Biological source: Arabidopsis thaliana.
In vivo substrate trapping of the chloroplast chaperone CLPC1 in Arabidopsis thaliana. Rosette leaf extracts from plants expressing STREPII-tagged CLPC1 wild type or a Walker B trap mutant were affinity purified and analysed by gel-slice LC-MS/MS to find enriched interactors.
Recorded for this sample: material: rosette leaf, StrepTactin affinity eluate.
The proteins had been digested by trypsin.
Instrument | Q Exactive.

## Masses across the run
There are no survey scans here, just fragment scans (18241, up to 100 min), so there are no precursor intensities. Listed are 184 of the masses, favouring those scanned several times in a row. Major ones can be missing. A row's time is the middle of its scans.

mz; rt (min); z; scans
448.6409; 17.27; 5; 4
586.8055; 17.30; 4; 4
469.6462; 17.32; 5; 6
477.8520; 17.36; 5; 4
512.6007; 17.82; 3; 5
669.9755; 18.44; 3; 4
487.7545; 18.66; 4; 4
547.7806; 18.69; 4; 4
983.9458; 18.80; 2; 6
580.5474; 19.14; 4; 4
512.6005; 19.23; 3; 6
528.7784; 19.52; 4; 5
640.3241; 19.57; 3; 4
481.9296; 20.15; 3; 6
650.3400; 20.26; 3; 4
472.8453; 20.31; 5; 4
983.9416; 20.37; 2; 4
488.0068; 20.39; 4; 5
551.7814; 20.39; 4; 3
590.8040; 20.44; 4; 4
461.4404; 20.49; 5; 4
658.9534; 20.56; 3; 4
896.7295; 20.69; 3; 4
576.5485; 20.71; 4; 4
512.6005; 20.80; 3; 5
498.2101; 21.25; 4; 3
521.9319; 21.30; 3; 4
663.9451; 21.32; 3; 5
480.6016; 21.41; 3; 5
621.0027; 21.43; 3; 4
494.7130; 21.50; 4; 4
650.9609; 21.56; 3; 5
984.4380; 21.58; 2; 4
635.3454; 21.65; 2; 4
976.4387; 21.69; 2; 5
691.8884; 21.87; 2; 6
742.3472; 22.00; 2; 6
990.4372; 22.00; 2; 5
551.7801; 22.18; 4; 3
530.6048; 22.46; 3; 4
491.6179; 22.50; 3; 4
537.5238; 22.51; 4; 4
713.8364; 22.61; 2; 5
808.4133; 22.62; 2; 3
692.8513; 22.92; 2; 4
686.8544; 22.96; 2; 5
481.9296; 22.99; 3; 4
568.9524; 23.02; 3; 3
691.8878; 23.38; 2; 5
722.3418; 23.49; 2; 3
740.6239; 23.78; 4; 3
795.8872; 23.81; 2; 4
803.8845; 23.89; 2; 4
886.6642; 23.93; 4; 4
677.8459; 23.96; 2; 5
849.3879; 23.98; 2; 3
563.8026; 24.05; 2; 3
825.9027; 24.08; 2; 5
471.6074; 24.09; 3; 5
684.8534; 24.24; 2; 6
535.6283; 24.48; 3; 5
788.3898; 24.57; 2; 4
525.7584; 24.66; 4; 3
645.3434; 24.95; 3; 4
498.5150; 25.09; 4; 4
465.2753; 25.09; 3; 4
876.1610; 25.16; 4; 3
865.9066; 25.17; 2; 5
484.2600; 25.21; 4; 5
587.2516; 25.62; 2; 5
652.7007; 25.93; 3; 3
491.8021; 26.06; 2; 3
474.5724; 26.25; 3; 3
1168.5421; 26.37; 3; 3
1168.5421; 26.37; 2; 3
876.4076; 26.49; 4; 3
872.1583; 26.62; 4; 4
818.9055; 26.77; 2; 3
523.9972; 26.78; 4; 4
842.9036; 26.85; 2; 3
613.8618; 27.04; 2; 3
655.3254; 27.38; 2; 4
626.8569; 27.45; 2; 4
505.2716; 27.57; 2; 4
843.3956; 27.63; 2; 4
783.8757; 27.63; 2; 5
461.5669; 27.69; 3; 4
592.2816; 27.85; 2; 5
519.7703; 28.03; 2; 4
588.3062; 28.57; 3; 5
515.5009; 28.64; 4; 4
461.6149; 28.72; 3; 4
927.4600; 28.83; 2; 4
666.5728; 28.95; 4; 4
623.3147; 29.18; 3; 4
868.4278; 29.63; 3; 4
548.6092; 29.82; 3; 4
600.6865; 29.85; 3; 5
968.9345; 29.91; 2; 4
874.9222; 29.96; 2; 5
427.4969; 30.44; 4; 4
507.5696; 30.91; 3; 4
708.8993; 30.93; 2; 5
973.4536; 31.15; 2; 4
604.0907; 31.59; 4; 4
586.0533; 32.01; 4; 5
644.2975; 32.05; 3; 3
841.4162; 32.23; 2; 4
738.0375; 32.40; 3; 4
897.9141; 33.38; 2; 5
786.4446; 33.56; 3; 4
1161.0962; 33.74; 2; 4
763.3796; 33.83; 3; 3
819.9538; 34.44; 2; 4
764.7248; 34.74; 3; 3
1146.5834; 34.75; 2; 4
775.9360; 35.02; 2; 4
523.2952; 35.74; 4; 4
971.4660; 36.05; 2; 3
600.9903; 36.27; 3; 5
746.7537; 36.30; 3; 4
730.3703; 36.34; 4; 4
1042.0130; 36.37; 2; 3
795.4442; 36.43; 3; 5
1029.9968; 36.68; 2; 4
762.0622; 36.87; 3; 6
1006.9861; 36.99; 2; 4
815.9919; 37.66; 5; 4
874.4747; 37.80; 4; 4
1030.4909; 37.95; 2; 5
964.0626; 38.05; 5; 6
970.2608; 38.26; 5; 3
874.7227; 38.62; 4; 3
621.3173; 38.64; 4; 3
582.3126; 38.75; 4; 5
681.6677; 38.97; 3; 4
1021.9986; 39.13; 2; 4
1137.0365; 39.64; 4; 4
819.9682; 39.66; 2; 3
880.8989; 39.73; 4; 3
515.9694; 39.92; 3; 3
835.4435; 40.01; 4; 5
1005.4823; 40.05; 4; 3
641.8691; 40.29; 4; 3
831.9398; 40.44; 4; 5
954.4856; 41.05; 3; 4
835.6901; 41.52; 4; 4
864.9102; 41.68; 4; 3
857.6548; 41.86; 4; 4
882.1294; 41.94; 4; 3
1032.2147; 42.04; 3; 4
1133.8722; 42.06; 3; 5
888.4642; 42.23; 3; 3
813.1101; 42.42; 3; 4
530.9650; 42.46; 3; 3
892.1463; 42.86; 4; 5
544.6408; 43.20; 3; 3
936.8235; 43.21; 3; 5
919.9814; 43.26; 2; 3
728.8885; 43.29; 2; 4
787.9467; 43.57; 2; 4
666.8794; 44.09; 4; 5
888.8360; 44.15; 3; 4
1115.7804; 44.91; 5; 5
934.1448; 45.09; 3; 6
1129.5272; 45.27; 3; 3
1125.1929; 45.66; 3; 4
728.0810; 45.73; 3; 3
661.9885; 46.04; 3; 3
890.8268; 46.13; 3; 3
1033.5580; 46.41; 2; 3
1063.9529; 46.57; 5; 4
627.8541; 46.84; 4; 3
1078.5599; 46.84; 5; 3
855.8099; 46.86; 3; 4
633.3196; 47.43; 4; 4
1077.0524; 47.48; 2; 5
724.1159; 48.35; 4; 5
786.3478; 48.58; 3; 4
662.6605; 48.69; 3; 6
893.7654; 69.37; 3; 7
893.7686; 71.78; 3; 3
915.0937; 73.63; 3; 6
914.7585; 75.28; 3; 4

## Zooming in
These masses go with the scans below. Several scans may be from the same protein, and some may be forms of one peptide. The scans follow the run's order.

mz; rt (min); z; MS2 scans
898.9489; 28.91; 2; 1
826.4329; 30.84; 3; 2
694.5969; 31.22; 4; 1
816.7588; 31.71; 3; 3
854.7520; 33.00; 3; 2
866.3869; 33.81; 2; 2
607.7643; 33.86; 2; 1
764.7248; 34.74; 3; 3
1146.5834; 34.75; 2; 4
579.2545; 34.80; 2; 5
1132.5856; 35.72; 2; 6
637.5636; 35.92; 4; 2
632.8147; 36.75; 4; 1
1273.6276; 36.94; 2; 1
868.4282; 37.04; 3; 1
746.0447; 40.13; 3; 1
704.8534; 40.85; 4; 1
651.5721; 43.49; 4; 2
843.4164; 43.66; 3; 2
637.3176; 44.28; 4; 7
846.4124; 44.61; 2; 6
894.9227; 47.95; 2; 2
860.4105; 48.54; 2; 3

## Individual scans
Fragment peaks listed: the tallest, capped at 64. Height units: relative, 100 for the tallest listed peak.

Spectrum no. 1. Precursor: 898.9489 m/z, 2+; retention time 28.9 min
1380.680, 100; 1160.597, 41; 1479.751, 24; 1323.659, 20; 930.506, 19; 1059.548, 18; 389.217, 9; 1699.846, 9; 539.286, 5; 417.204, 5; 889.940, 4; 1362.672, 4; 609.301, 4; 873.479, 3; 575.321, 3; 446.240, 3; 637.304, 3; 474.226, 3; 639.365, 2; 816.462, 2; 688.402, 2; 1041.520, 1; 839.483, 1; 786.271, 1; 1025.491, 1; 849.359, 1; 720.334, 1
Putative peptide: PGYVGYTEGGQLTEAVR (prob. 0.99)
From: Chaperone protein ClpC1, chloroplastic (CLPC1, Q9FI56) (or a close relative)
Peaks accounted for: y13 at 1380.680, y11 at 1160.597, y14 at 1479.751, y12 at 1323.659, y9 at 930.506, y10 at 1059.548, y16 at 1699.846, p-18^2 at 889.940, y13-18 at 1362.672, y8 at 873.479, y5 at 575.321, b6 at 637.304, y7 at 816.462, y6 at 688.402, b7-18 at 720.334

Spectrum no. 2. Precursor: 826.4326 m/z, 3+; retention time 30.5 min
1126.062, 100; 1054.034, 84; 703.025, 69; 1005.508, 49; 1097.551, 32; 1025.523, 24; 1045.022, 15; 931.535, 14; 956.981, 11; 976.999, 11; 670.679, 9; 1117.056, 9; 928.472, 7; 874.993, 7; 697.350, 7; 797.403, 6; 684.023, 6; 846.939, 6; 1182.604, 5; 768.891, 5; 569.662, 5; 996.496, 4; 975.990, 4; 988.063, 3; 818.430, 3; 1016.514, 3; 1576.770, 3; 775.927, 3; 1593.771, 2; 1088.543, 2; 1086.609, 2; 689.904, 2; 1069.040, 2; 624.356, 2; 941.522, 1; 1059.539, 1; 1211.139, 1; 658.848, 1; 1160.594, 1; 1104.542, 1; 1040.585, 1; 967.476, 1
Putative peptide: LIGSPPGYVGYTE(cam)GGQLTEAVRR (prob. 0.50) or LIGSPPGYVGYTEGGQLTE(cam)AVRR (prob. 0.10)
From: Chaperone protein ClpC1, chloroplastic (CLPC1, Q9FI56) (or a close relative), if the peptide is right
Peaks accounted for (first sequence): y21^2 at 1126.062, y19^2 at 1054.034, y18^2 at 1005.508, y20^2 at 1097.551, y19-18^2 at 1045.022, y17^2 at 956.981, y21-18^2 at 1117.056, y16^2 at 928.472, y14^2 at 797.403, y15^2 at 846.939, y22^2 at 1182.604, y13^2 at 768.891, y18-18^2 at 996.496, y14-17 at 1576.770, y20-18^2 at 1088.543, y10 at 1086.609

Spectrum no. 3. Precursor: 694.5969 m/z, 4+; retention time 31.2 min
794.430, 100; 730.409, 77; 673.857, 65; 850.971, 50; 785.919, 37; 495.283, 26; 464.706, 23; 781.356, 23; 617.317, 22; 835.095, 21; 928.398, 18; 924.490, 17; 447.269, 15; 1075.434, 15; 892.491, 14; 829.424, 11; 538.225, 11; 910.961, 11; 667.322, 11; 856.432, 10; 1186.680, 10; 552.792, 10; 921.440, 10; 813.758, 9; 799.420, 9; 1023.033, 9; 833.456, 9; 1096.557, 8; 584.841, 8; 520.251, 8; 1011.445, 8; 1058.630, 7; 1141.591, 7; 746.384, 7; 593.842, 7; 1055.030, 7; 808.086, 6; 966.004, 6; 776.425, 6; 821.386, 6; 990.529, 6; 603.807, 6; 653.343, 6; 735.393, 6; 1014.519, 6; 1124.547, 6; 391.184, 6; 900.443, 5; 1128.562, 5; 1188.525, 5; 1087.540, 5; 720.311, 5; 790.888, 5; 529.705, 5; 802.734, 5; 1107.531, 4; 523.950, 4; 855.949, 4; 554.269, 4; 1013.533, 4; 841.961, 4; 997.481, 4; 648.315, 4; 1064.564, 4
Putative peptide: AHPDVFNM(ox)M(ox)LQILEDGRLTDSKGR (prob. 0.99)
From: Chaperone protein ClpC1, chloroplastic (CLPC1, Q9FI56) (or a close relative)
Peaks accounted for: y14^2 at 794.430, y13^2 at 730.409, y12^2 at 673.857, y15^2 at 850.971, y14-17^2 at 785.919, y9^2 at 495.283, b8^2 at 464.706, b7 at 781.356, y11^2 at 617.317, b8 at 928.398, y16^2 at 924.490, y4 at 447.269, b9 at 1075.434, y16-64^2 at 892.491, b9^2 at 538.225, b6 at 667.322, y22^3 at 856.432, y10^2 at 552.792, y18-64^2 at 1023.033, y19-64^2 at 1096.557, b5 at 520.251, b9-64 at 1011.445, y18^2 at 1055.030, y7 at 776.425, b7^2 at 391.184, y19^2 at 1128.562, b10 at 1188.525, y10-17 at 1087.540, b9-17^2 at 529.705, b19^2 at 1107.531, y15-18^2 at 841.961

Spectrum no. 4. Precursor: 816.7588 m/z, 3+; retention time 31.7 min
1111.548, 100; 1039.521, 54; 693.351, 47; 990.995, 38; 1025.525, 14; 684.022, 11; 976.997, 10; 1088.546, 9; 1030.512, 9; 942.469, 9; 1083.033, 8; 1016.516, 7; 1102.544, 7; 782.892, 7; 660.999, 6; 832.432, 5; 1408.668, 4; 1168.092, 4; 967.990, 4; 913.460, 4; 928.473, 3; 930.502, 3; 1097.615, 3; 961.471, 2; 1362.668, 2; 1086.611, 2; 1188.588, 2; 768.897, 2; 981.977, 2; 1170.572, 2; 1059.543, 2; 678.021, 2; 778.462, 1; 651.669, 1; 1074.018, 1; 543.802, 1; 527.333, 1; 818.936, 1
Putative peptide: LIGSPPGYVGYT(fo)EGGQLTEAVRR (prob. 0.35)
From: Chaperone protein ClpC1, chloroplastic (CLPC1, Q9FI56) (or a close relative), if the peptide is right
Peaks accounted for: y21^2 at 1111.548, y19^2 at 1039.521, y18^2 at 990.995, y19-18^2 at 1030.512, y17^2 at 942.469, y20^2 at 1083.033, y21-18^2 at 1102.544, y14^2 at 782.892, y15^2 at 832.432, y22^2 at 1168.092, b13 at 1362.668, y10 at 1086.611, y10^2 at 543.802

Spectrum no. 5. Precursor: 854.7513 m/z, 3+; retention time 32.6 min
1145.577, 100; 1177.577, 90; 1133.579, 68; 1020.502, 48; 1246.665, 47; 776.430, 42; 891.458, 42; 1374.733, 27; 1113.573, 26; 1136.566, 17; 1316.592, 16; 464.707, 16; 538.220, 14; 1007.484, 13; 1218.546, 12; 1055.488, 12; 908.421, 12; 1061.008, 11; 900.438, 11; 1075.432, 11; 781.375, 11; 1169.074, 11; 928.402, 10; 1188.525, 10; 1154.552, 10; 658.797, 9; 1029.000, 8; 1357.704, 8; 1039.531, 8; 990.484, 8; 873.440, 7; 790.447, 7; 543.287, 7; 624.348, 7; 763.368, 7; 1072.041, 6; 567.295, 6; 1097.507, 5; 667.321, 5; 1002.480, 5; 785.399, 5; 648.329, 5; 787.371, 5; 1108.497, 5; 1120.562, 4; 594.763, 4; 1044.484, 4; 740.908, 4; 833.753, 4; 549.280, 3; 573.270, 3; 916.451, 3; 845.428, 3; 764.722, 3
Compared with scan 3, the neutral mass is about 213.13 Da lighter. Shared peaks include that scan's b6, b8, b8^2, b9, b9^2 and b10. Moved by the same mass, divided by the ion's charge: that scan's y12^2 to 567.295 (y10^2 here).
Putative peptide: AHPDVFNM(ox)M(ox)LQILEDGRLTDSK (prob. 0.99)
From: Chaperone protein ClpC1, chloroplastic (CLPC1, Q9FI56) (or a close relative)
Peaks accounted for: y20-64^2 at 1145.577, y20^2 at 1177.577, y10 at 1133.579, y9 at 1020.502, y11 at 1246.665, y7 at 776.430, y8 at 891.458, y12 at 1374.733, b11 at 1316.592, b8^2 at 464.707, b9^2 at 538.220, b9 at 1075.432, b7 at 781.375, y20-17^2 at 1169.074, b8 at 928.402, b10 at 1188.525, b11^2 at 658.797, y12-17 at 1357.704, y8-18 at 873.440, b13-17^2 at 763.368, y10^2 at 567.295, b6 at 667.321, y9-18 at 1002.480, b10^2 at 594.763, internal PDVFN at 573.270

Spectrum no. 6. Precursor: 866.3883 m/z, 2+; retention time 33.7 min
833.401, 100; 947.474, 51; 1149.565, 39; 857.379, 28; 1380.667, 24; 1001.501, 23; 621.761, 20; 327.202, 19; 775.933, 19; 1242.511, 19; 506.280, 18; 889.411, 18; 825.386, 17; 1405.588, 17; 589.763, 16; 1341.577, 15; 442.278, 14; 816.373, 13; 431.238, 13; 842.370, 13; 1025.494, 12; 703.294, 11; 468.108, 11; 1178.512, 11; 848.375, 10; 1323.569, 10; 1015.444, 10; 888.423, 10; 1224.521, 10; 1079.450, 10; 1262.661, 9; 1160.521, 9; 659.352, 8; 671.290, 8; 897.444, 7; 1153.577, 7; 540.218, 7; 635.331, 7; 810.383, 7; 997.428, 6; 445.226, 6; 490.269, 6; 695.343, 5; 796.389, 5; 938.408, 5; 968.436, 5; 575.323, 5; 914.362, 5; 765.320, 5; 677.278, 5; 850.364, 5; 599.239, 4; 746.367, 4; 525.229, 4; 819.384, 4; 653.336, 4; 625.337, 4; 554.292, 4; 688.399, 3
Putative peptide: ALAAYYFGSEEAM(ox)IR + an aluminium ion in place of three protons (+23.958 Da) (site open) (prob. 0.40)
From: Chaperone protein ClpC1, chloroplastic (CLPC1, Q9FI56) (or a close relative), if the peptide is right
Peaks accounted for: p-18^2 at 857.379, y10^2 at 621.761, b4 at 327.202, y10 at 1242.511, y4 at 506.280, y11 at 1405.588, y10-64^2 at 589.763, y11-64 at 1341.577, y4-64 at 442.278, y11^2 at 703.294, y10-64 at 1178.512, y9 at 1079.450, y11-64^2 at 671.290, y5 at 635.331, b5 at 490.269, y8-18 at 914.362, y13-18^2 at 765.320, b6 at 653.336, a6 at 625.337

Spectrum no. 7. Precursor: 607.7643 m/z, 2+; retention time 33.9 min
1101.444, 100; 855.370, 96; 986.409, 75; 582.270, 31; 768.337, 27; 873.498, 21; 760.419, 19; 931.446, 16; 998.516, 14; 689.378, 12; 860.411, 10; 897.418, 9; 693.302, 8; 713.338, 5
Putative peptide: LDMSE(cam)FMER (prob. 0.70)
From: Chaperone protein ClpC1, chloroplastic (CLPC1, Q9FI56) (or a close relative), if the peptide is right
Peaks accounted for: y8 at 1101.444, y6 at 855.370, y7 at 986.409, y4 at 582.270, y5 at 768.337

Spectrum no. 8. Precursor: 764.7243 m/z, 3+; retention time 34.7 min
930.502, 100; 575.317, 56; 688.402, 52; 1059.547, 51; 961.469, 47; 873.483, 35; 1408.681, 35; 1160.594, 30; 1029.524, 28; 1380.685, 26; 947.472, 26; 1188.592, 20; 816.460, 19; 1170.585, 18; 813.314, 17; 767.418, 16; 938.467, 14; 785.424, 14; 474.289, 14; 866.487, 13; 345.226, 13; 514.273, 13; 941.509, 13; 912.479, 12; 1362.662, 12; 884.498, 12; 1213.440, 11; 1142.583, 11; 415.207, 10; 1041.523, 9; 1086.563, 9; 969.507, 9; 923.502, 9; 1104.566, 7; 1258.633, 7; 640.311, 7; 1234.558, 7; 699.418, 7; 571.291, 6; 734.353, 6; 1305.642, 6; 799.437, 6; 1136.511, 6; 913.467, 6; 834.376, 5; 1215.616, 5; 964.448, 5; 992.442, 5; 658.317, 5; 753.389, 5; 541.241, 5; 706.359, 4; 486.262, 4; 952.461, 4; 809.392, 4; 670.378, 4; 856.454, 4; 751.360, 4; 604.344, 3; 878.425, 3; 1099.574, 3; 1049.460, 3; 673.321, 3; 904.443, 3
Compared with scan 1, the neutral mass is about 495.27 Da heavier. Recurring here: scan 1's y5, y6, y7, y8, y9 and y10.
Putative peptide: LIGSPPGYVGYT(fo)EGGQLTEAVR (prob. 0.90)
From: Chaperone protein ClpC1, chloroplastic (CLPC1, Q9FI56) (or a close relative)
Peaks accounted for: y9 at 930.502, y5 at 575.317, y6 at 688.402, y10 at 1059.547, y18^2 at 961.469, y8 at 873.483, y13 at 1408.681, y11 at 1188.592, y7 at 816.460, y11-18 at 1170.585, b8-18 at 767.418, b8 at 785.424, b9-18 at 866.487, y3 at 345.226, b10 at 941.509, b13 at 1362.662, b9 at 884.498, y10-18 at 1041.523, b11-18 at 1086.563, b10-18 at 923.502, b11 at 1104.566, internal PPGYVG at 571.291, y7-17 at 799.437, y9-17 at 913.467, b12-18 at 1215.616, y18-18^2 at 952.461, y8-17 at 856.454, b7-18 at 604.344, y17-17^2 at 904.443

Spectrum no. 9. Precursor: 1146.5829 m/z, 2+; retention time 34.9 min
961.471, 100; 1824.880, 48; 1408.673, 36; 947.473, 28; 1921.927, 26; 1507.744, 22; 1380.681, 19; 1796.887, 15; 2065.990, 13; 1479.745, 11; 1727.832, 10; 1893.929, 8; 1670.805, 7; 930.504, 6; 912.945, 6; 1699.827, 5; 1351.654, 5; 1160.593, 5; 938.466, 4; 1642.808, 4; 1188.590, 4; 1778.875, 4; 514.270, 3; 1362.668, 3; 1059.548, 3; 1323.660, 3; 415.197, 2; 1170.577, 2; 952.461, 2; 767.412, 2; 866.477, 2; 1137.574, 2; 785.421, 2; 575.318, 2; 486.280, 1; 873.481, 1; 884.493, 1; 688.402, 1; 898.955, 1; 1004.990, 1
Same neutral mass as scan 8, in a different charge state and at about the same time. The peaks in common include that scan's y5, y6, y8, y9, y10, y11, y13 and y18^2.
Putative peptide: LIGSPPGYVGYT(fo)EGGQLTEAVR (prob. 0.90)
From: Chaperone protein ClpC1, chloroplastic (CLPC1, Q9FI56) (or a close relative)
Peaks accounted for: y18^2 at 961.471, y17 at 1824.880, y13 at 1408.673, y18 at 1921.927, y14 at 1507.744, y20 at 2065.990, y16 at 1727.832, y15 at 1670.805, y9 at 930.504, y17^2 at 912.945, b17-18 at 1699.827, y12 at 1351.654, y11 at 1188.590, internal PPGYV at 514.270, b13 at 1362.668, y10 at 1059.548, internal PPGY at 415.197, y11-18 at 1170.577, y18-18^2 at 952.461, b8-18 at 767.412, b9-18 at 866.477, p-18^2 at 1137.574, b8 at 785.421, y5 at 575.318, y8 at 873.481, b9 at 884.493, y6 at 688.402, y19^2 at 1004.990

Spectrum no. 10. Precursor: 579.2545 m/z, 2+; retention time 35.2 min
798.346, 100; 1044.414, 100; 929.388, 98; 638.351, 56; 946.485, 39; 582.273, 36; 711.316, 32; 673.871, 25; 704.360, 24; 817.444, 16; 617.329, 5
Putative peptide: LDMSEFMER (prob. 0.99)
From: Chaperone protein ClpC1, chloroplastic (CLPC1, Q9FI56) (or a close relative)
Peaks accounted for: y6 at 798.346, y8 at 1044.414, y7 at 929.388, y4 at 582.273, y5 at 711.316

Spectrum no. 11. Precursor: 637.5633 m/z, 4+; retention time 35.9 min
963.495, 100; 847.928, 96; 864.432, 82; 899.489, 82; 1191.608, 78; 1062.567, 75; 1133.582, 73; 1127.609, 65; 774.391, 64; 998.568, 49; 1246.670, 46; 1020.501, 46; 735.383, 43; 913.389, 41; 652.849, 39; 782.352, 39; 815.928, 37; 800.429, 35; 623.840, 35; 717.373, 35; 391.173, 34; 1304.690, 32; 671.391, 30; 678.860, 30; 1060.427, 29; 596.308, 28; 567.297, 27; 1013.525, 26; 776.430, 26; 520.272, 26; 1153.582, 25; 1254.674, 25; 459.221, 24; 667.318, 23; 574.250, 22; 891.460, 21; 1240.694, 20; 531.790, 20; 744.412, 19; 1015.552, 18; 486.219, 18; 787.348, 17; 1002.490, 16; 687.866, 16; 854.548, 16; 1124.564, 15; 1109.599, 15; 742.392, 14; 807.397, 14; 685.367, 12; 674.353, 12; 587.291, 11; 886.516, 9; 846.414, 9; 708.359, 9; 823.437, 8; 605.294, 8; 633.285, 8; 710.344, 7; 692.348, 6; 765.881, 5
Against scan 5, this peptide measures about 15.01 Da lighter. Recurring here: that scan's b6, y7, y8, y9, y10, y10^2 and y11. Shifted by that mass: scan 5's b8 to 913.389, b9 to 1060.427.
Putative peptide: AHPDVFN(deam)MM(ox)LQILEDGRLTDSK (prob. 0.85) or AHPDVFN(deam)M(ox)MLQILEDGRLTDSK (prob. 0.05)
From: Chaperone protein ClpC1, chloroplastic (CLPC1, Q9FI56) (or a close relative)
Peaks accounted for (first sequence): y10 at 1133.582, y11 at 1246.670, y9 at 1020.501, b8 at 913.389, b7 at 782.352, y11^2 at 623.840, y12-18^2 at 678.860, b9 at 1060.427, y10^2 at 567.297, y7 at 776.430, b6 at 667.318, internal PDVFN(deam) at 574.250, y8 at 891.460, y13^2 at 744.412, y9-18 at 1002.490, y12^2 at 687.866

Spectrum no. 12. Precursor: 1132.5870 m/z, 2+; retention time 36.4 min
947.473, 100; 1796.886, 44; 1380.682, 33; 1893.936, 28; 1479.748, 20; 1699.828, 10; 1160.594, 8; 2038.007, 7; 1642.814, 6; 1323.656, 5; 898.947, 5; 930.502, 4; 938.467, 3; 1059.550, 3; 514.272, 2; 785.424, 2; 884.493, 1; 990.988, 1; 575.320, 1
Against scan 8, this peptide measures about 27.99 Da lighter. Recurring here: scan 8's b8, b9, y5, y9 and y10. Shifted by that mass, divided by the ion's charge: that scan's y11 to 1160.594, y13 to 1380.682, y18^2 to 947.473.
Putative peptide: LIGSPPGYVGYTEGGQLTEAVR (prob. 0.99)
From: Chaperone protein ClpC1, chloroplastic (CLPC1, Q9FI56) (or a close relative)
Peaks accounted for: y18^2 at 947.473, y17 at 1796.886, y13 at 1380.682, y18 at 1893.936, y14 at 1479.748, y16 at 1699.828, y11 at 1160.594, y20 at 2038.007, y15 at 1642.814, y12 at 1323.656, y17^2 at 898.947, y9 at 930.502, y18-18^2 at 938.467, y10 at 1059.550, b8 at 785.424, b9 at 884.493, y19^2 at 990.988, y5 at 575.320

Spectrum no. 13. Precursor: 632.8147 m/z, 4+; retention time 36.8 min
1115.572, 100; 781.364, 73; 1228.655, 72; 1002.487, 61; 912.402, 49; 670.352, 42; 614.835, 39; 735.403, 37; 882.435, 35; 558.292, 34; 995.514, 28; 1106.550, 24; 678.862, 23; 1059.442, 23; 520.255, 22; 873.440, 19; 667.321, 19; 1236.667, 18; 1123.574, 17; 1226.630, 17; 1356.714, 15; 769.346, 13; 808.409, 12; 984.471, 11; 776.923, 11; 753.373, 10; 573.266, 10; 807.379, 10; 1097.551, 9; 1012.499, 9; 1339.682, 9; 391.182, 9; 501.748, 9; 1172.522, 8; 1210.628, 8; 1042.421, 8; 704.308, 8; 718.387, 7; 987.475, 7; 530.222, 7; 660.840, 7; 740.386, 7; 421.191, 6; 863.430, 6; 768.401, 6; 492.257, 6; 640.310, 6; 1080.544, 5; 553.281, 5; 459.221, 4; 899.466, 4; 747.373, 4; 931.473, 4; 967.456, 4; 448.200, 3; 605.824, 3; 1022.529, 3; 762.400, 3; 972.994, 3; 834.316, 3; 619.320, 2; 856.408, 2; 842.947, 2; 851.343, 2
Putative peptide: AHPDVFNMM(ox)LQILED(-h2o)GRLTDSK (prob. 0.40) or AHPDVFNMM(ox)LQILEDGRLTD(-h2o)SK (prob. 0.30) or AHPDVFNMM(ox)LQILEDGRLT(-h2o)DSK (prob. 0.10) or AHPDVFNMM(ox)LQILEDGRLTDS(-h2o)K (prob. 0.05)
From: Chaperone protein ClpC1, chloroplastic (CLPC1, Q9FI56) (or a close relative)
Peaks accounted for (first sequence): y10 at 1115.572, b7 at 781.364, y11 at 1228.655, y9 at 1002.487, b8 at 912.402, y12-17^2 at 670.352, y11^2 at 614.835, y13^2 at 735.403, y10^2 at 558.292, y12^2 at 678.862, b9 at 1059.442, b5 at 520.255, y8 at 873.440, b6 at 667.321, y12 at 1356.714, y9-18 at 984.471, a7 at 753.373, internal PDVFN at 573.266, y10-18 at 1097.551, y12-17 at 1339.682, b7^2 at 391.182, y9^2 at 501.748, b10 at 1172.522, y11-18 at 1210.628, b9-17 at 1042.421, internal PDVFNM at 704.308, b9^2 at 530.222, b4 at 421.191, a5 at 492.257, y16-64^2 at 899.466, y16^2 at 931.473, b8-17^2 at 448.200, y11-18^2 at 605.824, y8-17 at 856.408

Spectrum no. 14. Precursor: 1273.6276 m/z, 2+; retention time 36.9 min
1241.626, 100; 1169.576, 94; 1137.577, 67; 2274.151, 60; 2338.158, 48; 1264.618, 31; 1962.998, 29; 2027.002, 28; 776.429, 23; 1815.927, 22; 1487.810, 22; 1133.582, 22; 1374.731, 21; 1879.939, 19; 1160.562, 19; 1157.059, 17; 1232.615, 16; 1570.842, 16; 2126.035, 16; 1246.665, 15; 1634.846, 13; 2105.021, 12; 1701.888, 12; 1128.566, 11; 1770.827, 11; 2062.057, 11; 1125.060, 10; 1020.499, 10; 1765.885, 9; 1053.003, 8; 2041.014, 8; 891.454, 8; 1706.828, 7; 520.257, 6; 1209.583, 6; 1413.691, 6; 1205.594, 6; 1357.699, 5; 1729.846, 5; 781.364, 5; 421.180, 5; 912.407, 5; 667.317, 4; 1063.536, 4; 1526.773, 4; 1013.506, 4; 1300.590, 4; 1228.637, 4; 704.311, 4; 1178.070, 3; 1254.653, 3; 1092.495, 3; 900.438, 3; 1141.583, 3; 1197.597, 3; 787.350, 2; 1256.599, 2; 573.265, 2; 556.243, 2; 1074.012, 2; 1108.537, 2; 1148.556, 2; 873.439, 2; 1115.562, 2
Compared with scan 5, this peptide measures about 15.99 Da lighter. The peaks in common include scan 5's b6, b7, y7, y8, y9, y10, y11 and y12. Shifted by that mass, divided by the ion's charge: that scan's b8 to 912.407, b11 to 1300.590, y20^2 to 1169.576.
Putative peptide: AHPDVFNMM(ox)LQILEDGRLTDSK (prob. 0.99)
From: Chaperone protein ClpC1, chloroplastic (CLPC1, Q9FI56) (or a close relative)
Peaks accounted for: p-64^2 at 1241.626, y20^2 at 1169.576, y20-64^2 at 1137.577, y20-64 at 2274.151, y20 at 2338.158, p-18^2 at 1264.618, y17-64 at 1962.998, y17 at 2027.002, y7 at 776.429, y16-64 at 1815.927, y13 at 1487.810, y10 at 1133.582, y12 at 1374.731, y16 at 1879.939, y20-18^2 at 1160.562, b20^2 at 1157.059, y14-64 at 1570.842, y11 at 1246.665, y14 at 1634.846, y15-64 at 1701.888, b15 at 1770.827, y18-64 at 2062.057, y9 at 1020.499, y15 at 1765.885, y8 at 891.454, b15-64 at 1706.828, b5 at 520.257, y12-17 at 1357.699, b7 at 781.364, b4 at 421.180, b8 at 912.407, b6 at 667.317, y18^2 at 1063.536, b11 at 1300.590, internal PDVFNM at 704.311, internal PDVFN at 573.265, b20-17^2 at 1148.556, y8-18 at 873.439, y10-18 at 1115.562

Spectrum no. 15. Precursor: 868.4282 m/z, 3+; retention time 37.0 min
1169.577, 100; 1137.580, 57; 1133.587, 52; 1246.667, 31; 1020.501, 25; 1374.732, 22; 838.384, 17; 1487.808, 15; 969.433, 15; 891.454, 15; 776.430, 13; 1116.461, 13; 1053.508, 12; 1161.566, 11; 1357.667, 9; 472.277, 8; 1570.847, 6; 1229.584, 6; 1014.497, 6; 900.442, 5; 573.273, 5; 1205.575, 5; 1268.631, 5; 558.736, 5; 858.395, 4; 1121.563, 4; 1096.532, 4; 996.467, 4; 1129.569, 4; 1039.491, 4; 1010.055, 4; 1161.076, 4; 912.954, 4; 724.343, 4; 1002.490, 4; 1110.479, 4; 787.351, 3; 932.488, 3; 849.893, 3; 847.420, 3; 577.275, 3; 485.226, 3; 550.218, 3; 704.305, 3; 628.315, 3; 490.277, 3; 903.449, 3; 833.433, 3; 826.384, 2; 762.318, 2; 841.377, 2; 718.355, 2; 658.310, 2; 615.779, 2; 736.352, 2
Putative peptide: (cam)-AHPDVFNMM(ox)LQILEDGRLTDSK (prob. 0.45) or AH(cam)PDVFNMM(ox)LQILEDGRLTDSK (prob. 0.20)
From: Chaperone protein ClpC1, chloroplastic (CLPC1, Q9FI56) (or a close relative), if the peptide is right
Peaks accounted for (first sequence): y20^2 at 1169.577, y20-64^2 at 1137.580, y10 at 1133.587, y11 at 1246.667, y9 at 1020.501, y12 at 1374.732, b7 at 838.384, y13 at 1487.808, b8 at 969.433, y8 at 891.454, y7 at 776.430, b9 at 1116.461, y14-64 at 1570.847, y21-17^2 at 1229.584, b9^2 at 558.736, y20-17^2 at 1161.076, b6 at 724.343, y9-18 at 1002.490, b5 at 577.275, b9-17^2 at 550.218, internal PDVFNM at 704.305

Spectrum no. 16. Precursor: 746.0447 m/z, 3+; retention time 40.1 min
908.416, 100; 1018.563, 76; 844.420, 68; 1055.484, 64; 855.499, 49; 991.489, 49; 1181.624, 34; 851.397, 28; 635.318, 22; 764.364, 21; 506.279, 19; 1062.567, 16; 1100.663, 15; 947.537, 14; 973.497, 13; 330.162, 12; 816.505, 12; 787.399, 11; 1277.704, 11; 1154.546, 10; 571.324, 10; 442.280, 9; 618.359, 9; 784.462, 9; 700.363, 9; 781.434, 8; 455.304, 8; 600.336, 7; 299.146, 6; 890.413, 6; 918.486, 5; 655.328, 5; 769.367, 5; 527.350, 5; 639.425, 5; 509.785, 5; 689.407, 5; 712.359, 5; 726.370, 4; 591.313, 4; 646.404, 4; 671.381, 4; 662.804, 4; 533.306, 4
Putative peptide: SELAKALAAYYFGSEEAM(ox)IR (prob. 0.90)
From: Chaperone protein ClpC1, chloroplastic (CLPC1, Q9FI56) (or a close relative)
Peaks accounted for: y8 at 908.416, b10 at 1018.563, y8-64 at 844.420, y9 at 1055.484, b9 at 855.499, y9-64 at 991.489, b11 at 1181.624, y7 at 851.397, y5 at 635.318, y6 at 764.364, y4 at 506.279, b3 at 330.162, y7-64 at 787.399, y10-64 at 1154.546, y5-64 at 571.324, y4-64 at 442.280, b8 at 784.462, y6-64 at 700.363, b6 at 600.336, y8-18 at 890.413, b10^2 at 509.785, b11^2 at 591.313

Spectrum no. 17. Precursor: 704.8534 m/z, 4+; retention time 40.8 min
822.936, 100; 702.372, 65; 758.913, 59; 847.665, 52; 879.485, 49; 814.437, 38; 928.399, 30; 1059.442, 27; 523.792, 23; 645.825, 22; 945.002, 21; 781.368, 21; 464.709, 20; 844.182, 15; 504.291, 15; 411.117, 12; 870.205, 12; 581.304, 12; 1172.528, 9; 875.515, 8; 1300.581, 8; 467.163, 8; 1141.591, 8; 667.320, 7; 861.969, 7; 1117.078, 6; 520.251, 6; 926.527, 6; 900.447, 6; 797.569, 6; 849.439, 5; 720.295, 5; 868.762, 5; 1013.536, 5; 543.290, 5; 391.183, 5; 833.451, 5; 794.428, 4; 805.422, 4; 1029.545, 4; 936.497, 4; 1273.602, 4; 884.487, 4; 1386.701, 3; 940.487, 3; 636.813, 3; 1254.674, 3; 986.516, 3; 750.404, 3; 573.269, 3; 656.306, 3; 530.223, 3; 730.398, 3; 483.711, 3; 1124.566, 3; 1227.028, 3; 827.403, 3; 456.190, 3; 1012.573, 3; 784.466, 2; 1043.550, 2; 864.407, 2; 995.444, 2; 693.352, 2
Compared with scan 3, the neutral mass is about 41.03 Da heavier. The peaks in common include that scan's b5, b6, b7, b7^2, b8 and b8^2. Shifted by that mass, divided by the ion's charge: that scan's y16^2 to 945.002.
Putative peptide: AHPDVFNM(ox)MLQILEDGRLTDSK(cam)GR (prob. 0.70)
From: Chaperone protein ClpC1, chloroplastic (CLPC1, Q9FI56) (or a close relative), if the peptide is right
Peaks accounted for: y14^2 at 822.936, y12^2 at 702.372, y13^2 at 758.913, y15^2 at 879.485, y14-17^2 at 814.437, b8 at 928.399, b9 at 1059.442, y9^2 at 523.792, y11^2 at 645.825, y16^2 at 945.002, b7 at 781.368, b8^2 at 464.709, y4 at 504.291, y10^2 at 581.304, b10 at 1172.528, b11 at 1300.581, b6 at 667.320, b5 at 520.251, b7^2 at 391.183, y7 at 833.451, y9-17 at 1029.545, y16-17^2 at 936.497, y11-17 at 1273.602, y12-17 at 1386.701, y11-18^2 at 636.813, y13-17^2 at 750.404, internal PDVFN at 573.269, b9^2 at 530.223, b8-17^2 at 456.190, b8-64 at 864.407, b9-64 at 995.444, y12-18^2 at 693.352

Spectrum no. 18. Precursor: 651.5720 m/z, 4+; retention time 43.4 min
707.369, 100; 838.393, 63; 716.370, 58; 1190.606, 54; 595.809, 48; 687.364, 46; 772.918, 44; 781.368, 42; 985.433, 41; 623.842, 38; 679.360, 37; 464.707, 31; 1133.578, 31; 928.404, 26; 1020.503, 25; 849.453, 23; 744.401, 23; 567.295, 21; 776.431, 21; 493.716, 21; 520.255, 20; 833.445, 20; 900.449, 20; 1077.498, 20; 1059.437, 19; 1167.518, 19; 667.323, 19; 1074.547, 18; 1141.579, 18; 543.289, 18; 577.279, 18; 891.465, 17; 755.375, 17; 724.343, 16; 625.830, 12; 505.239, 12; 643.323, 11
Putative peptide: unassigned

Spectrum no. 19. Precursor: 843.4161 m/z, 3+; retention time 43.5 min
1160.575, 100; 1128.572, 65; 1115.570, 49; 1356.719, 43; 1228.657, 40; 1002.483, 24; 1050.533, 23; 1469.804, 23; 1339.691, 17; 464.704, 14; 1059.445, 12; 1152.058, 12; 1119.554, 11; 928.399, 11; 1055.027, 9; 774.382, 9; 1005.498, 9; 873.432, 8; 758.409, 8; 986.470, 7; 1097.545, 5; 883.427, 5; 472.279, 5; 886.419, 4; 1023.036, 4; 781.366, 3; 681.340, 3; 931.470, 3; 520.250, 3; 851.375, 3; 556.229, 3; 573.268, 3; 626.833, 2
Relative to scan 14, the neutral mass is about 18.01 Da lighter. Shared peaks include scan 14's b5 and b7. Shifted by that mass: scan 14's y7 to 758.409, y8 to 873.432, y9 to 1002.483, y10 to 1115.570, y11 to 1228.657.
Putative peptide: AHPDVFNM(ox)MLQILEDGRLTD(-h2o)SK (prob. 0.50) or AHPDVFNM(ox)MLQILEDGRLT(-h2o)DSK (prob. 0.20) or AHPDVFNM(ox)MLQILEDGRLTDS(-h2o)K (prob. 0.10) or AHPDVFNM(ox)MLQILED(-h2o)GRLTDSK (prob. 0.05)
From: Chaperone protein ClpC1, chloroplastic (CLPC1, Q9FI56) (or a close relative)
Peaks accounted for (first sequence): y20^2 at 1160.575, y20-64^2 at 1128.572, y10 at 1115.570, y12 at 1356.719, y11 at 1228.657, y9 at 1002.483, y13 at 1469.804, y12-17 at 1339.691, b8^2 at 464.704, b9 at 1059.445, y20-17^2 at 1152.058, b8 at 928.399, y8 at 873.432, y7 at 758.409, y10-18 at 1097.545, b7 at 781.366, y16^2 at 931.470, b5 at 520.250, internal PDVFN at 573.268

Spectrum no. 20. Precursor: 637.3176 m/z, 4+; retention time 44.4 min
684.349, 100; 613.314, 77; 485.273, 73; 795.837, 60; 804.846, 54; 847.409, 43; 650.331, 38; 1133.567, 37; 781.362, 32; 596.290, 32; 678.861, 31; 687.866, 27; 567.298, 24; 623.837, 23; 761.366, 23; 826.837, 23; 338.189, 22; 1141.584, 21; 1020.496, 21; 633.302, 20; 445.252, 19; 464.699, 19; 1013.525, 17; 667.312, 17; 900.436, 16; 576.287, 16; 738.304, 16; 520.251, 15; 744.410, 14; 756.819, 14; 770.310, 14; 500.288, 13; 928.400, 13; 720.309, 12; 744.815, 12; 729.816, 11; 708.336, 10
The same neutral mass as scan 14, in a different charge state, but 7 min later. A modification may sit on another residue here, which would move the fragments between the two sites. The peaks in common include that scan's b5, b7 and y9.
Putative peptide: AHPDVFNM(ox)MLQILEDGRLTDSK (prob. 0.85)
From: Chaperone protein ClpC1, chloroplastic (CLPC1, Q9FI56) (or a close relative)
Peaks accounted for: b7 at 781.362, y12-18^2 at 678.861, y12^2 at 687.866, y10^2 at 567.298, y11^2 at 623.837, y9 at 1020.496, b8^2 at 464.699, b5 at 520.251, y13^2 at 744.410, b8 at 928.400

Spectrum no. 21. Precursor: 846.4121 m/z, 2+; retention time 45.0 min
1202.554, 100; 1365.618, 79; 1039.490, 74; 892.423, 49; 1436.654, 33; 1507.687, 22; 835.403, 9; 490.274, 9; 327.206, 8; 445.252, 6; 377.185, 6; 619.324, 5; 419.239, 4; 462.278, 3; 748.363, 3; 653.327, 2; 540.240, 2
Putative peptide: ALAAYYFGSEEAMIR (prob. 0.99)
From: Chaperone protein ClpC1, chloroplastic (CLPC1, Q9FI56) (or a close relative)
Peaks accounted for: b11 at 1202.554, y11 at 1365.618, y9 at 1039.490, y8 at 892.423, y12 at 1436.654, y13 at 1507.687, y7 at 835.403, b5 at 490.274, b4 at 327.206, y5 at 619.324, y3 at 419.239, y6 at 748.363, b6 at 653.327

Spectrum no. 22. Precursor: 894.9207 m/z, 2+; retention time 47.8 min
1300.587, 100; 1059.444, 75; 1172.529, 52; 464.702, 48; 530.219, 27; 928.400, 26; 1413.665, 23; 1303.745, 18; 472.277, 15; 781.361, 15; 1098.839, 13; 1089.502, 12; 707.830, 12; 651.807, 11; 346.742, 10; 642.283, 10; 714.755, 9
Compared with scan 20, this peptide measures about 757.41 Da lighter. Recurring here: scan 20's b7, b8 and b8^2.
Putative peptide: AHPDVFNM(ox)MLQILED (prob. 0.85)
From: Chaperone protein ClpC1, chloroplastic (CLPC1, Q9FI56) (or a close relative)
Peaks accounted for: b11 at 1300.587, b9 at 1059.444, b10 at 1172.529, b8^2 at 464.702, b9^2 at 530.219, b8 at 928.400, b12 at 1413.665, b7 at 781.361, b11-17^2 at 642.283

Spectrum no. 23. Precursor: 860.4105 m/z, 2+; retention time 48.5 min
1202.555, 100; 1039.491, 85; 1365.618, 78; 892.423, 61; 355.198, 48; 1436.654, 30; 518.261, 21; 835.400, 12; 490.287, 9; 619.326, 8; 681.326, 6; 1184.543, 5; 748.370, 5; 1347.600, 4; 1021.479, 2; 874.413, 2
Against scan 21, the neutral mass is about 28.00 Da heavier. Recurring here: that scan's y5, y6, y7, y8, y9, y11 and y12. Shifted by that mass: that scan's b4 to 355.198, b5 to 518.261, b6 to 681.326.
Putative peptide: (fo)-ALAAYYFGSEEAMIR (prob. 0.90)
From: Chaperone protein ClpC1, chloroplastic (CLPC1, Q9FI56) (or a close relative)
Peaks accounted for: y10 at 1202.555, y9 at 1039.491, y11 at 1365.618, y8 at 892.423, b4 at 355.198, y12 at 1436.654, b5 at 518.261, y7 at 835.400, y4 at 490.287, y5 at 619.326, b6 at 681.326, y10-18 at 1184.543, y6 at 748.370, y11-18 at 1347.600, y9-18 at 1021.479, y8-18 at 874.413

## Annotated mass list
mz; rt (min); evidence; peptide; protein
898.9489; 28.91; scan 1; PGYVGYTEGGQLTEAVR; CLPC1 (or a close relative)
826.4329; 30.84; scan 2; LIGSPPGYVGYTE(cam)GGQLTEAVRR (uncertain); CLPC1 (or a close relative), if the peptide is right
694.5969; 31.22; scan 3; AHPDVFNM(ox)M(ox)LQILEDGRLTDSKGR; CLPC1 (or a close relative)
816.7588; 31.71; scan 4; LIGSPPGYVGYT(fo)EGGQLTEAVRR (only a guess); CLPC1 (or a close relative), if the peptide is right
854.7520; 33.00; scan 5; AHPDVFNM(ox)M(ox)LQILEDGRLTDSK; CLPC1 (or a close relative)
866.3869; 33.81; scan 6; ALAAYYFGSEEAM(ox)IR + an aluminium ion in place of three protons (+23.958 Da) (site open) (only a guess); CLPC1 (or a close relative), if the peptide is right
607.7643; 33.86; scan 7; LDMSE(cam)FMER (uncertain); CLPC1 (or a close relative), if the peptide is right
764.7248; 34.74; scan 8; LIGSPPGYVGYT(fo)EGGQLTEAVR; CLPC1 (or a close relative)
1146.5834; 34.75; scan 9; LIGSPPGYVGYT(fo)EGGQLTEAVR; CLPC1 (or a close relative)
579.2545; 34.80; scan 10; LDMSEFMER; CLPC1 (or a close relative)
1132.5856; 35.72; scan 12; LIGSPPGYVGYTEGGQLTEAVR; CLPC1 (or a close relative)
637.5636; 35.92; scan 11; AHPDVFN(deam)MM(ox)LQILEDGRLTDSK (site uncertain); CLPC1 (or a close relative)
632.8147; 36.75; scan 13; AHPDVFNMM(ox)LQILED(-h2o)GRLTDSK (site uncertain); CLPC1 (or a close relative)
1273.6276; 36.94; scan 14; AHPDVFNMM(ox)LQILEDGRLTDSK; CLPC1 (or a close relative)
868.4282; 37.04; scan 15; (cam)-AHPDVFNMM(ox)LQILEDGRLTDSK (only a guess); CLPC1 (or a close relative), if the peptide is right
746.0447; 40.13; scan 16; SELAKALAAYYFGSEEAM(ox)IR; CLPC1 (or a close relative)
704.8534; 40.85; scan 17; AHPDVFNM(ox)MLQILEDGRLTDSK(cam)GR (uncertain); CLPC1 (or a close relative), if the peptide is right
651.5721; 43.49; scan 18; not assigned; -
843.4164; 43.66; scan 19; AHPDVFNM(ox)MLQILEDGRLTD(-h2o)SK (site uncertain); CLPC1 (or a close relative)
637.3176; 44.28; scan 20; AHPDVFNM(ox)MLQILEDGRLTDSK; CLPC1 (or a close relative)
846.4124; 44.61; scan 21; ALAAYYFGSEEAMIR; CLPC1 (or a close relative)
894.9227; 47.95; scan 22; AHPDVFNM(ox)MLQILED; CLPC1 (or a close relative)
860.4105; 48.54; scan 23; (fo)-ALAAYYFGSEEAMIR; CLPC1 (or a close relative)

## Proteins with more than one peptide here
- Scans 1, 3, 5, 8, 9, 10, 11, 12, 13, 14, 16, 19, 20, 21, 22 and 23: 8 peptides of Chaperone protein ClpC1, chloroplastic (CLPC1, Q9FI56). These scans cover residues 652-680, 686-707 and 722-745 of its 929 residues. Each could also come from a close relative. Scans 2, 4, 6, 7, 15 and 17 may belong here too.